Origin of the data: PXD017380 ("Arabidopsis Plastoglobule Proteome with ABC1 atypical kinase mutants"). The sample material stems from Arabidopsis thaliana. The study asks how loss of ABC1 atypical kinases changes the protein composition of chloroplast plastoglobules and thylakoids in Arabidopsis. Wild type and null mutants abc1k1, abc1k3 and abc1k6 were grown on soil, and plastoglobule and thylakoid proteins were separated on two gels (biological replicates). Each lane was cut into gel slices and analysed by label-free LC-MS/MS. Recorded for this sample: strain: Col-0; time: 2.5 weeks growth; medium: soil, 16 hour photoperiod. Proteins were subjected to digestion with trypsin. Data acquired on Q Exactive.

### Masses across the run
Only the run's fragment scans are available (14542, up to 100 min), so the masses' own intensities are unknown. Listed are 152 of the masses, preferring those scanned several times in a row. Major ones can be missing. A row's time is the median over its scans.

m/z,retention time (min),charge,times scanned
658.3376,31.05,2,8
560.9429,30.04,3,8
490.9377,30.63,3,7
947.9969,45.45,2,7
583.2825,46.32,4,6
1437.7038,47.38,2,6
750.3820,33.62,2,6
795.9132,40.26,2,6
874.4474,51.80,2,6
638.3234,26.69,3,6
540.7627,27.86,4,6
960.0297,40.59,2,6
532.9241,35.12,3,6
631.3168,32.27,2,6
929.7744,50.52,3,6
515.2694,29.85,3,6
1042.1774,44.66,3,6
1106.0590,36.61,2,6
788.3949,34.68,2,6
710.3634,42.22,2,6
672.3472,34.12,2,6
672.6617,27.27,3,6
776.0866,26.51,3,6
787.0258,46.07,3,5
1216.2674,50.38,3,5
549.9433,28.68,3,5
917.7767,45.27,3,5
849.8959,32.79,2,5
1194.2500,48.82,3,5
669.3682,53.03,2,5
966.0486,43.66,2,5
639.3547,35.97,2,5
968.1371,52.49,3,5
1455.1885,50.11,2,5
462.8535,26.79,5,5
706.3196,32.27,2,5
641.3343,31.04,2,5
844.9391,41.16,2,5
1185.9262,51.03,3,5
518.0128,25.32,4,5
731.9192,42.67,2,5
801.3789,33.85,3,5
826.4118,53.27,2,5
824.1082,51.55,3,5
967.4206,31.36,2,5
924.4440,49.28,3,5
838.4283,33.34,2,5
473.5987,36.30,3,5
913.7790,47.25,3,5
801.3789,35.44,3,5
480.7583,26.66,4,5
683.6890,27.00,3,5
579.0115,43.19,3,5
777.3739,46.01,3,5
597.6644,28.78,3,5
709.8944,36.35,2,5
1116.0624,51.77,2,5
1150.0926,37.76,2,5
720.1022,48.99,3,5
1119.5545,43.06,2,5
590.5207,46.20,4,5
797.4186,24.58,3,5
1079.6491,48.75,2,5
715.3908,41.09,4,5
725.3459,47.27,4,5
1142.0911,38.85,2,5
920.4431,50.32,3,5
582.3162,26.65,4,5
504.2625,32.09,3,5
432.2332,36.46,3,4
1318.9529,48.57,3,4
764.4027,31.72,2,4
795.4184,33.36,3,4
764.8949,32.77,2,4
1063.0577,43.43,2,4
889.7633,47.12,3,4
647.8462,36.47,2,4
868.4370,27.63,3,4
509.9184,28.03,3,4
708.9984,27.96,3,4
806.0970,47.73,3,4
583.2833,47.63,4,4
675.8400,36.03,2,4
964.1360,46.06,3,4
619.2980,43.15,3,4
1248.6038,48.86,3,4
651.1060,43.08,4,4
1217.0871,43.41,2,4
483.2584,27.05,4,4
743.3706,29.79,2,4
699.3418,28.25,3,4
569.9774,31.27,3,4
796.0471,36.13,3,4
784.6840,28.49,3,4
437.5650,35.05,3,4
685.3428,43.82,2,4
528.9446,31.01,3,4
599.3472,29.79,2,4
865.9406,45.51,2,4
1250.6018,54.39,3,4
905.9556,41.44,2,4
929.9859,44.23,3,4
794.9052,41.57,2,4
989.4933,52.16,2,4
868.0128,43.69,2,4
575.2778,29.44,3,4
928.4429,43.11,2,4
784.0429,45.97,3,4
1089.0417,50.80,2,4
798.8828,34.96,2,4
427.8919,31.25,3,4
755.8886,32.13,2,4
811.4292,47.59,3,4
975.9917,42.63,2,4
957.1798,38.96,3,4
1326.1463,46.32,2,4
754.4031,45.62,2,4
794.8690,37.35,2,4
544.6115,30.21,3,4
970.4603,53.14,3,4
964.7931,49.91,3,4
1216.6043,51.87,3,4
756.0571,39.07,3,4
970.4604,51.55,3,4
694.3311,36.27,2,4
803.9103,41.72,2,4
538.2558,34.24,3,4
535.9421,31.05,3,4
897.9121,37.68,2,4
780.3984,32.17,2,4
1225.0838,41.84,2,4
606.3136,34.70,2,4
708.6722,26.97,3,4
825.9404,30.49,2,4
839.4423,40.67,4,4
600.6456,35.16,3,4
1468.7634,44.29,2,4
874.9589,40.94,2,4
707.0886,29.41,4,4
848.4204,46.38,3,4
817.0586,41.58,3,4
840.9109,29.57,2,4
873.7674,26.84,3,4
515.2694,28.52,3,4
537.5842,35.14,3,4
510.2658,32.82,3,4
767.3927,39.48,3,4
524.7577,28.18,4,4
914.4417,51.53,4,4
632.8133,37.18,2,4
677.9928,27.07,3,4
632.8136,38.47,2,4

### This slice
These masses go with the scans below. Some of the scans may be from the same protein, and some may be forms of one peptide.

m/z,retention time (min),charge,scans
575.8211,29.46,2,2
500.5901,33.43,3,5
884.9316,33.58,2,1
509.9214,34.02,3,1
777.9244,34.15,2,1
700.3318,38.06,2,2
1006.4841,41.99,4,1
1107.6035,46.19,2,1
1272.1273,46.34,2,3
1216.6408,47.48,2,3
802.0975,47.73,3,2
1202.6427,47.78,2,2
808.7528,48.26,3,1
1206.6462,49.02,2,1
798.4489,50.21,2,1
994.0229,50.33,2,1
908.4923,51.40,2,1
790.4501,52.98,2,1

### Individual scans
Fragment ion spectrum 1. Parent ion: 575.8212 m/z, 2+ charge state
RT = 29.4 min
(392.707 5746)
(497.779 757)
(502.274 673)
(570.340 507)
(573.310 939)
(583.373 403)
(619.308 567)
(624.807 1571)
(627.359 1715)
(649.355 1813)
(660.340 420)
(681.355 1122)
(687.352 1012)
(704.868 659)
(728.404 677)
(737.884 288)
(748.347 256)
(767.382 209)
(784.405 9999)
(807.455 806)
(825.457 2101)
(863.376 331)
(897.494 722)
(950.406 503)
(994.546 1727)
Shortlist:
  GVPLPNAGNVGR | firm, 99%
Peaks accounted for: 502.274 = y5; 573.310 = y6; 687.352 = y7; 784.405 = y8; 392.707 = y8++; 897.494 = y9; 994.546 = y10; 497.779 = y10++; 767.382 = y8-NH3

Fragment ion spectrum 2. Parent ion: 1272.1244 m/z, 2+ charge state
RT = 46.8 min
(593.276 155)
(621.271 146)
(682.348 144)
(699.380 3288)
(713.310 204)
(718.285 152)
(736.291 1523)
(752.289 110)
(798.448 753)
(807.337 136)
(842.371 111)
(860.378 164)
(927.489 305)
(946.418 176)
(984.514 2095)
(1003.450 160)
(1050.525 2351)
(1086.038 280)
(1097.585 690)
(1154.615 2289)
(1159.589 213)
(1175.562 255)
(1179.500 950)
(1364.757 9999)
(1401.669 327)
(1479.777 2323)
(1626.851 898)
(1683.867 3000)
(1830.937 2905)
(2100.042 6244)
Shortlist:
  LDGSAPGDFGFDPLGLGEVPANLER | firm, 99%
Peaks accounted for: 699.380 = y6; 798.448 = y7; 927.489 = y8; 984.514 = y9; 1097.585 = y10; 1154.615 = y11; 1364.757 = y13; 1479.777 = y14; 1626.851 = y15; 1683.867 = y16; 1830.937 = y17; 2100.042 = y20; 1050.525 = y20++; 1086.038 = y21++; 713.310 = b8; 860.378 = b9; 1179.500 = b12; 682.348 = y6-NH3; 842.371 = b9-H2O; 621.271 = int. PGDFGF

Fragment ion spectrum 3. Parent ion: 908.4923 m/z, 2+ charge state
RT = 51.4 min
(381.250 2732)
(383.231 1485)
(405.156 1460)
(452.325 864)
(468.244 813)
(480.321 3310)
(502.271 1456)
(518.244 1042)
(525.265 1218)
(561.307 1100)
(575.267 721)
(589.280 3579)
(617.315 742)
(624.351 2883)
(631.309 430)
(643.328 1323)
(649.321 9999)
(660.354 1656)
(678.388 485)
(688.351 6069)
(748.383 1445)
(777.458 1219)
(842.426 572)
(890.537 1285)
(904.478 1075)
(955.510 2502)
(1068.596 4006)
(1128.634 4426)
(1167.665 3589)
Shortlist:
  WAM[+15.9949]LAVPGILVPEALGY | fair, 70%
  W[+15.9949]AMLAVPGILVPEALGY | speculative, 25%
Peaks accounted for (first sequence): 649.321 = y6; 748.383 = y7; 1128.634 = y11; 405.156 = b3; 518.244 = b4; 589.280 = b5; 688.351 = b6; 842.426 = b8; 955.510 = b9; 1068.596 = b10; 1167.665 = b11; 631.309 = y6-H2O; 624.351 = b6-CH4SO; 660.354 = a6; 381.250 = int. LAVP; 468.244 = int. PEALG; 480.321 = int. PGILV

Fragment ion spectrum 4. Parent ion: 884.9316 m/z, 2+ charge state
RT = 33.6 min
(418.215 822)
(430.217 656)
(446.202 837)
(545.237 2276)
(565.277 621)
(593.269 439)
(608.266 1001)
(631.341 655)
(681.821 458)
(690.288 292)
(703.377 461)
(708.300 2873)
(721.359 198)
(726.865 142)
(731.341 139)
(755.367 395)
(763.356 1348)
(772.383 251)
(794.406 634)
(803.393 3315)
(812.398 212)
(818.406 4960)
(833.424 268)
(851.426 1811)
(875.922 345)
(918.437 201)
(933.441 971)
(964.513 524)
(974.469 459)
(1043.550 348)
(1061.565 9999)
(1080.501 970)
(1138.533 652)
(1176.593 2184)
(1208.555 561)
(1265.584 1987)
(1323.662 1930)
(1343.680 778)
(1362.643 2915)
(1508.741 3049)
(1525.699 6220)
Shortlist:
  YPGGAFDPLGYSK[+57.0215]DPK | fair, 65%
  YPGGAFDPLGYSKD[+57.0215]PK | speculative, 5%
Peaks accounted for (first sequence): 631.341 = y5; 794.406 = y6; 851.426 = y7; 964.513 = y8; 1061.565 = y9; 1176.593 = y10; 1323.662 = y11; 1508.741 = y14; 803.393 = y15++; 446.202 = b5; 593.269 = b6; 708.300 = b7; 918.437 = b9; 1138.533 = b11; 1525.699 = b14; 763.356 = b14++; 833.424 = y7-H2O; 1043.550 = y9-H2O; 690.288 = b7-H2O; 565.277 = a6; 875.922 = precursor-H2O++; 545.237 = int. PGGAFD; 703.377 = int. PLGYSK[+57.0215]

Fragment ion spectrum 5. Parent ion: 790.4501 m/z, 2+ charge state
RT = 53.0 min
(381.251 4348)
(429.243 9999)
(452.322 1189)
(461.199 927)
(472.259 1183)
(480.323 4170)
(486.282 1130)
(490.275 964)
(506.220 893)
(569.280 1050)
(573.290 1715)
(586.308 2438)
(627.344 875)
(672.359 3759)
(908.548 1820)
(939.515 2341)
Shortlist:
  WAMLAVPGILVPEAL | good, 90%
Peaks accounted for: 429.243 = y4; 908.548 = y9; 573.290 = b5; 672.359 = b6; 939.515 = b9; 381.251 = int. LAVP; 480.323 = int. PGILV

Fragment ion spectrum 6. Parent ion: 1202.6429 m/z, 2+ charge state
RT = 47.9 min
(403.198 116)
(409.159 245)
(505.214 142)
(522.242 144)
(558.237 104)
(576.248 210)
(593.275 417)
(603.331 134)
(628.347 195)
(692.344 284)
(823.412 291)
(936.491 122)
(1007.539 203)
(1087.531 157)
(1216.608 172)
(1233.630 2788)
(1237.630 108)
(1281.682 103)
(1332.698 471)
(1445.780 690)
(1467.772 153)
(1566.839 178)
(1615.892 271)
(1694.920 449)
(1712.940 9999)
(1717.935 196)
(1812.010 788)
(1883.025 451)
Shortlist:
  W[+3.9949]AM[+15.9949]LAVPGILVPEALGYGNWVK | good, 85%
Peaks accounted for: 603.331 = y5; 823.412 = y7; 936.491 = y8; 1007.539 = y9; 1233.630 = y11; 1332.698 = y12; 1445.780 = y13; 1615.892 = y15; 1712.940 = y16; 1812.010 = y17; 1883.025 = y18; 409.159 = b3; 522.242 = b4; 593.275 = b5; 692.344 = b6; 1216.608 = y11-NH3; 1694.920 = y16-H2O; 628.347 = b6-CH4SO

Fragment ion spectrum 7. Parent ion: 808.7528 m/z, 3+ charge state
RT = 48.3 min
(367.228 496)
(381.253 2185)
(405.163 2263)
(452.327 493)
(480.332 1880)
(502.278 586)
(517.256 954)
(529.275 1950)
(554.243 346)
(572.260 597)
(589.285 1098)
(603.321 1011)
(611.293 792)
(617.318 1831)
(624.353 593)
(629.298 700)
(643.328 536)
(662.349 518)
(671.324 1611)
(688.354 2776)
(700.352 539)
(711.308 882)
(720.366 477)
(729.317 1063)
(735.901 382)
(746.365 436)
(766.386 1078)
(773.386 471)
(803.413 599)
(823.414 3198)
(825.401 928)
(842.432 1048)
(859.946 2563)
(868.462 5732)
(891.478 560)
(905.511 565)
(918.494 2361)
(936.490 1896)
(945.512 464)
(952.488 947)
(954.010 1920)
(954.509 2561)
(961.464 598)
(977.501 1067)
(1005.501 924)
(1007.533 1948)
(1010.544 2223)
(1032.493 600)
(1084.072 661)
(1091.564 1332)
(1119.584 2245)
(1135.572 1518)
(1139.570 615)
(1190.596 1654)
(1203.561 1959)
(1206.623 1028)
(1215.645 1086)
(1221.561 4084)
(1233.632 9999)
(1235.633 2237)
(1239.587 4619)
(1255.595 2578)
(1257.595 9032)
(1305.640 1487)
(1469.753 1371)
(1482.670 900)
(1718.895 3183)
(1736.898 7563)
Compared with scan 6, this peptide measures about 19.97 Da heavier. Recurring here: scan 6's y5, y7, y8 and y9.
Shortlist:
  WAM[+15.9949]LAVPGILVPEALGYGNWVK, carrying an aluminium ion in place of three protons (+23.958 Da) at an undetermined site | good, 85%
Peaks accounted for: 603.321 = y5; 766.386 = y6; 823.414 = y7; 936.490 = y8; 1007.533 = y9; 1257.595 = y11; 629.298 = y11++; 1469.753 = y13; 1736.898 = y16; 918.494 = y17++; 954.010 = y18++; 1010.544 = y19++; 1084.072 = y20++; 1119.584 = y21++; 405.163 = b3; 589.285 = b5; 688.354 = b6; 842.432 = b8; 529.275 = y4-NH3; 572.260 = y10-NH3++; 1239.587 = y11-H2O; 1718.895 = y16-H2O; 859.946 = y16-H2O++; 945.512 = y18-NH3++; 624.353 = b6-CH4SO; 381.253 = int. LAVP; 954.509 = y18++ iso1

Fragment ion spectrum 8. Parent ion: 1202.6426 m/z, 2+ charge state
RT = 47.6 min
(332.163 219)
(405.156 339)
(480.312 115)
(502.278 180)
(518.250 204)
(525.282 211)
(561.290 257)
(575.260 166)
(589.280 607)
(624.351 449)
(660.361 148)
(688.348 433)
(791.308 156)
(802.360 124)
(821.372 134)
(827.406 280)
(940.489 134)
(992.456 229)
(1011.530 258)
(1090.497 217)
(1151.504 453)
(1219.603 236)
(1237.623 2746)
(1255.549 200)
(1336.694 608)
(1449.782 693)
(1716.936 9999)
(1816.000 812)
Shortlist:
  WAM[+15.9949]LAVPGILVPEALGYGNW[+3.9949]VK | speculative, 25%
  W[+15.9949]AMLAVPGILVPEALGYGNW[+3.9949]VK | speculative, 10%
Peaks accounted for (first sequence): 827.406 = y7; 940.489 = y8; 1011.530 = y9; 1237.623 = y11; 1336.694 = y12; 1449.782 = y13; 1716.936 = y16; 1816.000 = y17; 405.156 = b3; 518.250 = b4; 589.280 = b5; 688.348 = b6; 1219.603 = y11-H2O; 525.282 = b5-CH4SO; 624.351 = b6-CH4SO; 561.290 = a5; 332.163 = int. AM[+15.9949]L

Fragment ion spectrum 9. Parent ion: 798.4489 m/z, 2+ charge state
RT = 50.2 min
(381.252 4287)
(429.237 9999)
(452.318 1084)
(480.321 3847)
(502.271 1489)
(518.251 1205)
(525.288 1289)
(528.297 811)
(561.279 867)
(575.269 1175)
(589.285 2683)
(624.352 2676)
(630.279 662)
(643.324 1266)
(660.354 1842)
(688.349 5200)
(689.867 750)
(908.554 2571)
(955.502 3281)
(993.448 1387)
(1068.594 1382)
Against scan 5, the neutral mass is about 16.00 Da heavier. Shared peaks include scan 5's y4 and y9. Moved by the same mass: that scan's b5 to 589.285, b6 to 688.349, b9 to 955.502.
Shortlist:
  WAM[+15.9949]LAVPGILVPEAL | tentative, 60%
  W[+15.9949]AMLAVPGILVPEAL | speculative, 30%
Peaks accounted for (first sequence): 429.237 = y4; 528.297 = y5; 908.554 = y9; 518.251 = b4; 589.285 = b5; 688.349 = b6; 955.502 = b9; 1068.594 = b10; 525.288 = b5-CH4SO; 624.352 = b6-CH4SO; 660.354 = a6; 381.252 = int. LAVP; 480.321 = int. PGILV

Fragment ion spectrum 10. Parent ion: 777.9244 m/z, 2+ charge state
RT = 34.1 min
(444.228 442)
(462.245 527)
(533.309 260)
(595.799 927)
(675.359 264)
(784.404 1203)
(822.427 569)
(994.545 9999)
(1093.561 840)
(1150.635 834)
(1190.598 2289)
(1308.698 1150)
Shortlist:
  FVSAGVPLPNAGNVGR | good, 90%
Peaks accounted for: 784.404 = y8; 994.545 = y10; 1150.635 = y12; 1308.698 = y14; 444.228 = b5-H2O; 1093.561 = b12-NH3

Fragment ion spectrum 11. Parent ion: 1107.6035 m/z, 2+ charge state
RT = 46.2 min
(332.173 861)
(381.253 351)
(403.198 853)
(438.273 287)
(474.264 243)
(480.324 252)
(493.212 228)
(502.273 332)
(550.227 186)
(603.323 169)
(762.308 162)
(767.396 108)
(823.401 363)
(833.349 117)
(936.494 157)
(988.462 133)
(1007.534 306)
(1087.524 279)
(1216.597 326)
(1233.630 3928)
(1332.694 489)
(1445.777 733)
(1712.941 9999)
Relative to scan 6, the neutral mass is about 190.08 Da lighter. Shared peaks include scan 6's y5, y7, y8, y9, y11, y12, y13 and y16. Shifted by that mass: that scan's b5 to 403.198 (b4 here), b6 to 502.273 (b5 here).
Shortlist:
  AM[+15.9949]LAVPGILVPEALGYGNWVK | good, 90%
Peaks accounted for: 603.323 = y5; 823.401 = y7; 936.494 = y8; 1007.534 = y9; 1233.630 = y11; 1332.694 = y12; 1445.777 = y13; 1712.941 = y16; 403.198 = b4; 502.273 = b5; 1216.597 = y11-NH3; 438.273 = b5-CH4SO

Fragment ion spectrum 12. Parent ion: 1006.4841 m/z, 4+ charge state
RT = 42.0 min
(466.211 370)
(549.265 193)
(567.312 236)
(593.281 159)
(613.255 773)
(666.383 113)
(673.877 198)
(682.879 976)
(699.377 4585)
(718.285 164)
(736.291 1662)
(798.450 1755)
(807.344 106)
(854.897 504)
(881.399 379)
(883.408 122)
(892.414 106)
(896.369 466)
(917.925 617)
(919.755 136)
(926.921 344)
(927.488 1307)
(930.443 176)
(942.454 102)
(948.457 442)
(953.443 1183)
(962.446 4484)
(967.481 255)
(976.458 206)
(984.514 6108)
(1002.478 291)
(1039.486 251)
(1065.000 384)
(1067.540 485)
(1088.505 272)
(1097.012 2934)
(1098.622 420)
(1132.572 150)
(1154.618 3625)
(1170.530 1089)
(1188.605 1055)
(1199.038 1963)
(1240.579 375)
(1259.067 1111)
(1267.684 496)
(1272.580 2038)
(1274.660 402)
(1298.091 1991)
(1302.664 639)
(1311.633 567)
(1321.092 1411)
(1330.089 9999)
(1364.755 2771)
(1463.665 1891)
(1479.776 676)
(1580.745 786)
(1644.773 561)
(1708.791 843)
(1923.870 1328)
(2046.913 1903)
Relative to scan 2, the neutral mass is about 1479.67 Da heavier. Recurring here: that scan's y6, y7, y8, y9, y11, y13 and y14.
Shortlist:
  AAHWM[+15.9949]PGEPRPAYLDGSAPGDFGFDPLGLGEVPANLER | good, 90%
  AAHW[+15.9949]MPGEPRPAYLDGSAPGDFGFDPLGLGEVPANLER | speculative, 5%
Peaks accounted for (first sequence): 699.377 = y6; 798.450 = y7; 927.488 = y8; 984.514 = y9; 1154.618 = y11; 1267.684 = y12; 1364.755 = y13; 682.879 = y13++; 1479.776 = y14; 613.255 = b5; 896.369 = b8; 1708.791 = b15; 854.897 = b15++; 883.408 = b16++; 926.921 = b17++; 1923.870 = b18; 962.446 = b18++; 1039.486 = b20++; 1170.530 = b22++; 1199.038 = b23++; 1272.580 = b24++; 1330.089 = b25++; 1463.665 = b28++; 1240.579 = b36+++; 967.481 = y9-NH3; 673.877 = y13-H2O++; 917.925 = b17-H2O++; 953.443 = b18-H2O++; 1321.092 = b25-H2O++; 567.312 = int. PLGLGE

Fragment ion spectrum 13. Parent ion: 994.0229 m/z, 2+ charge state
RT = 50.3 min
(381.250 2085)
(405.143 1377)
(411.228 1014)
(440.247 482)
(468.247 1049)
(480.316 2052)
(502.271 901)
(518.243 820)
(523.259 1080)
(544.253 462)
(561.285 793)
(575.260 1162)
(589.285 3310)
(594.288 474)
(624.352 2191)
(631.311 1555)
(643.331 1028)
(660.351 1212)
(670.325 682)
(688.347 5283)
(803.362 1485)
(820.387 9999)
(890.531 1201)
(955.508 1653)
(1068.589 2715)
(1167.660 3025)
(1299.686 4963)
Against scan 7, this peptide measures about 437.21 Da lighter. Shared peaks include that scan's b5 and b6. Shifted by that mass: scan 7's y11 to 820.387 (y8 here), y16 to 1299.686 (y13 here).
Shortlist:
  WAM[+15.9949]LAVPGILVPEALGYGN | tentative, 60%
  W[+15.9949]AMLAVPGILVPEALGYGN | speculative, 30%
Peaks accounted for (first sequence): 523.259 = y5; 594.288 = y6; 820.387 = y8; 1299.686 = y13; 518.243 = b4; 589.285 = b5; 688.347 = b6; 955.508 = b9; 1068.589 = b10; 1167.660 = b11; 803.362 = y8-NH3; 624.352 = b6-CH4SO; 561.285 = a5; 660.351 = a6; 381.250 = int. LAVP; 468.247 = int. PEALG; 480.316 = int. PGILV; 631.311 = int. PEALGY

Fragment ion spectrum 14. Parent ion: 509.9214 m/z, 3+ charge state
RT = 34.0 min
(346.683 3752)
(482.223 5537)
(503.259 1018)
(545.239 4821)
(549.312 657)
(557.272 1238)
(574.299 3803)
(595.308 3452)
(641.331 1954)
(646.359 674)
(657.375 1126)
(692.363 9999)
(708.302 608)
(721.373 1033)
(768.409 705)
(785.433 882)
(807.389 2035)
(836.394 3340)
Shortlist:
  KYPGGAFDPLGYS[+27.9949]K | tentative, 40%
Peaks accounted for: 482.223 = y4; 595.308 = y5; 692.363 = y6; 346.683 = y6++; 807.389 = y7; 503.259 = b5; 574.299 = b6; 721.373 = b7; 836.394 = b8; 557.272 = b6-NH3; 545.239 = int. PGGAFD

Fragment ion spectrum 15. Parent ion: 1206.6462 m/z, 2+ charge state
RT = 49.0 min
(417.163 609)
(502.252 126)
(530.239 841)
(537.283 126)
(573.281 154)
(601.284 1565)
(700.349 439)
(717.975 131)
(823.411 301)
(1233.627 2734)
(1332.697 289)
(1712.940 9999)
Shortlist:
  [+27.9949]-WAMLAVPGILVPEALGYGNWVK | tentative, 40%
Peaks accounted for: 823.411 = y7; 1233.627 = y11; 1332.697 = y12; 1712.940 = y16; 417.163 = b3; 530.239 = b4; 601.284 = b5; 700.349 = b6; 502.252 = a4

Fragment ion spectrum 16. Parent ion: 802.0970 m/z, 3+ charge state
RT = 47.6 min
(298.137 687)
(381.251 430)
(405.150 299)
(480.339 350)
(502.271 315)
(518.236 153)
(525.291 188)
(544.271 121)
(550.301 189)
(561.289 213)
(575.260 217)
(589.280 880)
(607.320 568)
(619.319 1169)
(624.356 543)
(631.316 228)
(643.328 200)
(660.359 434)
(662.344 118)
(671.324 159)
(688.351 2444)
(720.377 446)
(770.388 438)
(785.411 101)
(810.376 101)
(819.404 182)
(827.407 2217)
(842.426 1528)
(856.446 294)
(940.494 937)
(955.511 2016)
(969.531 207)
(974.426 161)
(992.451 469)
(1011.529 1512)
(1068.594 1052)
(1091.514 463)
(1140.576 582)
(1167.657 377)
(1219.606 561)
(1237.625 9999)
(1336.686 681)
Against scan 7, the neutral mass is about 19.97 Da lighter. Shared peaks include scan 7's b5, b6 and b8. Shifted by that mass, divided by the ion's charge: scan 7's y11 to 1237.625, y11++ to 619.319.
Shortlist:
  WAM[+15.9949]LAVPGILVPEALGYGNW[+3.9949]VK | fair, 65%
  W[+15.9949]AMLAVPGILVPEALGYGNW[+3.9949]VK | speculative, 20%
Peaks accounted for (first sequence): 550.301 = y4; 607.320 = y5; 770.388 = y6; 827.407 = y7; 940.494 = y8; 1011.529 = y9; 1140.576 = y10; 1237.625 = y11; 619.319 = y11++; 1336.686 = y12; 518.236 = b4; 589.280 = b5; 688.351 = b6; 785.411 = b7; 842.426 = b8; 955.511 = b9; 1068.594 = b10; 1167.657 = b11; 810.376 = y7-NH3; 1219.606 = y11-H2O; 624.356 = b6-CH4SO; 561.289 = a5; 660.359 = a6; 381.251 = int. LAVP

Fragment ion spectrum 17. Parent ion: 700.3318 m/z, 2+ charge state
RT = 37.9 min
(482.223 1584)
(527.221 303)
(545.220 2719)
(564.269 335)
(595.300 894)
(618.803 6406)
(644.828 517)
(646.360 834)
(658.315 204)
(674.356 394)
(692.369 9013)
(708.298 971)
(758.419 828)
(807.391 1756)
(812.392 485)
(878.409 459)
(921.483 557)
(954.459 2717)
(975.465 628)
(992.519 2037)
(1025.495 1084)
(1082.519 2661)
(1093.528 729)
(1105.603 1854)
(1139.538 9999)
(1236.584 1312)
Shortlist:
  YPGGAFDPLGYS[+27.9949]K | good, 85%
Peaks accounted for: 482.223 = y4; 595.300 = y5; 692.369 = y6; 807.391 = y7; 954.459 = y8; 1025.495 = y9; 1082.519 = y10; 1139.538 = y11; 1236.584 = y12; 618.803 = y12++; 708.298 = b7; 975.465 = b10; 674.356 = y6-H2O

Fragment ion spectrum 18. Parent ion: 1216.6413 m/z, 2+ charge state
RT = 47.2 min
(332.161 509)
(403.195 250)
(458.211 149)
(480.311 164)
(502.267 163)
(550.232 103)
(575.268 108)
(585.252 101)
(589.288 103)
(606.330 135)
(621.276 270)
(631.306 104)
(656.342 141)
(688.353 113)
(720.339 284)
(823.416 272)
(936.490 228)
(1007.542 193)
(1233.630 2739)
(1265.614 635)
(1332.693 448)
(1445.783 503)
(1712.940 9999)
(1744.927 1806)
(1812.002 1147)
Shortlist:
  W[+31.9898]AM[+15.9949]LAVPGILVPEALGYGNWVK | tentative, 40%
Peaks accounted for: 823.416 = y7; 936.490 = y8; 1007.542 = y9; 1233.630 = y11; 1332.693 = y12; 1445.783 = y13; 1712.940 = y16; 1812.002 = y17; 550.232 = b4; 621.276 = b5; 720.339 = b6; 656.342 = b6-CH4SO; 631.306 = int. PEALGY

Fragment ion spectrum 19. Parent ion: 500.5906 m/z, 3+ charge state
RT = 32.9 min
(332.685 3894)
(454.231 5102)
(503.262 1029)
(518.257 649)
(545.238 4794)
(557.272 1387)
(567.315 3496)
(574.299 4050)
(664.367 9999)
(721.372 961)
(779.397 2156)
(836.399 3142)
Shortlist:
  KYPGGAFDPLGYSK | good, 90%
Peaks accounted for: 454.231 = y4; 567.315 = y5; 664.367 = y6; 332.685 = y6++; 779.397 = y7; 503.262 = b5; 574.299 = b6; 721.372 = b7; 836.399 = b8; 557.272 = b6-NH3; 545.238 = int. PGGAFD

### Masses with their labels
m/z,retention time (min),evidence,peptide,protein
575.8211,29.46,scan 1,GVPLPNAGNVGR,LHCA1
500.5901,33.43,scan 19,KYPGGAFDPLGYSK,LHCA1
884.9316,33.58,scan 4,YPGGAFDPLGYSK[+57.0215]DPK (uncertain),"LHCA1, if the peptide is right"
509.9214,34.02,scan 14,KYPGGAFDPLGYS[+27.9949]K (only a guess),"LHCA1, if the peptide is right"
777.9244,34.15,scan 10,FVSAGVPLPNAGNVGR,LHCA1
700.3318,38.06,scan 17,YPGGAFDPLGYS[+27.9949]K,LHCA1
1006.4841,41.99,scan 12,AAHWM[+15.9949]PGEPRPAYLDGSAPGDFGFDPLGLGEVPANLER (site uncertain),LHCA1
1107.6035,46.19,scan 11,AM[+15.9949]LAVPGILVPEALGYGNWVK,LHCA1
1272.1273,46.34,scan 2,LDGSAPGDFGFDPLGLGEVPANLER,LHCA1
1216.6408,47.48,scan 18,W[+31.9898]AM[+15.9949]LAVPGILVPEALGYGNWVK (only a guess),"LHCA1, if the peptide is right"
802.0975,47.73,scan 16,WAM[+15.9949]LAVPGILVPEALGYGNW[+3.9949]VK (site uncertain),LHCA1
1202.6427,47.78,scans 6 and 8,W[+3.9949]AM[+15.9949]LAVPGILVPEALGYGNWVK,LHCA1
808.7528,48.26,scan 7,WAM[+15.9949]LAVPGILVPEALGYGNWVK with an aluminium ion in place of three protons (+23.958 Da); the site is not settled,LHCA1
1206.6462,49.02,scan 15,[+27.9949]-WAMLAVPGILVPEALGYGNWVK (only a guess),"LHCA1, if the peptide is right"
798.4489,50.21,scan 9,WAM[+15.9949]LAVPGILVPEAL (site uncertain),LHCA1
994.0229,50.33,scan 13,WAM[+15.9949]LAVPGILVPEALGYGN (site uncertain),LHCA1
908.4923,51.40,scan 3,WAM[+15.9949]LAVPGILVPEALGY (site uncertain),LHCA1
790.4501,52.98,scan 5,WAMLAVPGILVPEAL,LHCA1

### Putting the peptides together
- Scans 1, 2, 3, 5, 6, 7, 9, 10, 11, 12, 13, 16, 17 and 19: 11 peptides of Chlorophyll a-b binding protein 6, chloroplastic (LHCA1, Q01667). These scans cover residues 26-41, 45-82, 93-114 and 166-179 of its 241 residues. Scans 4, 8, 14, 15 and 18 may belong here too.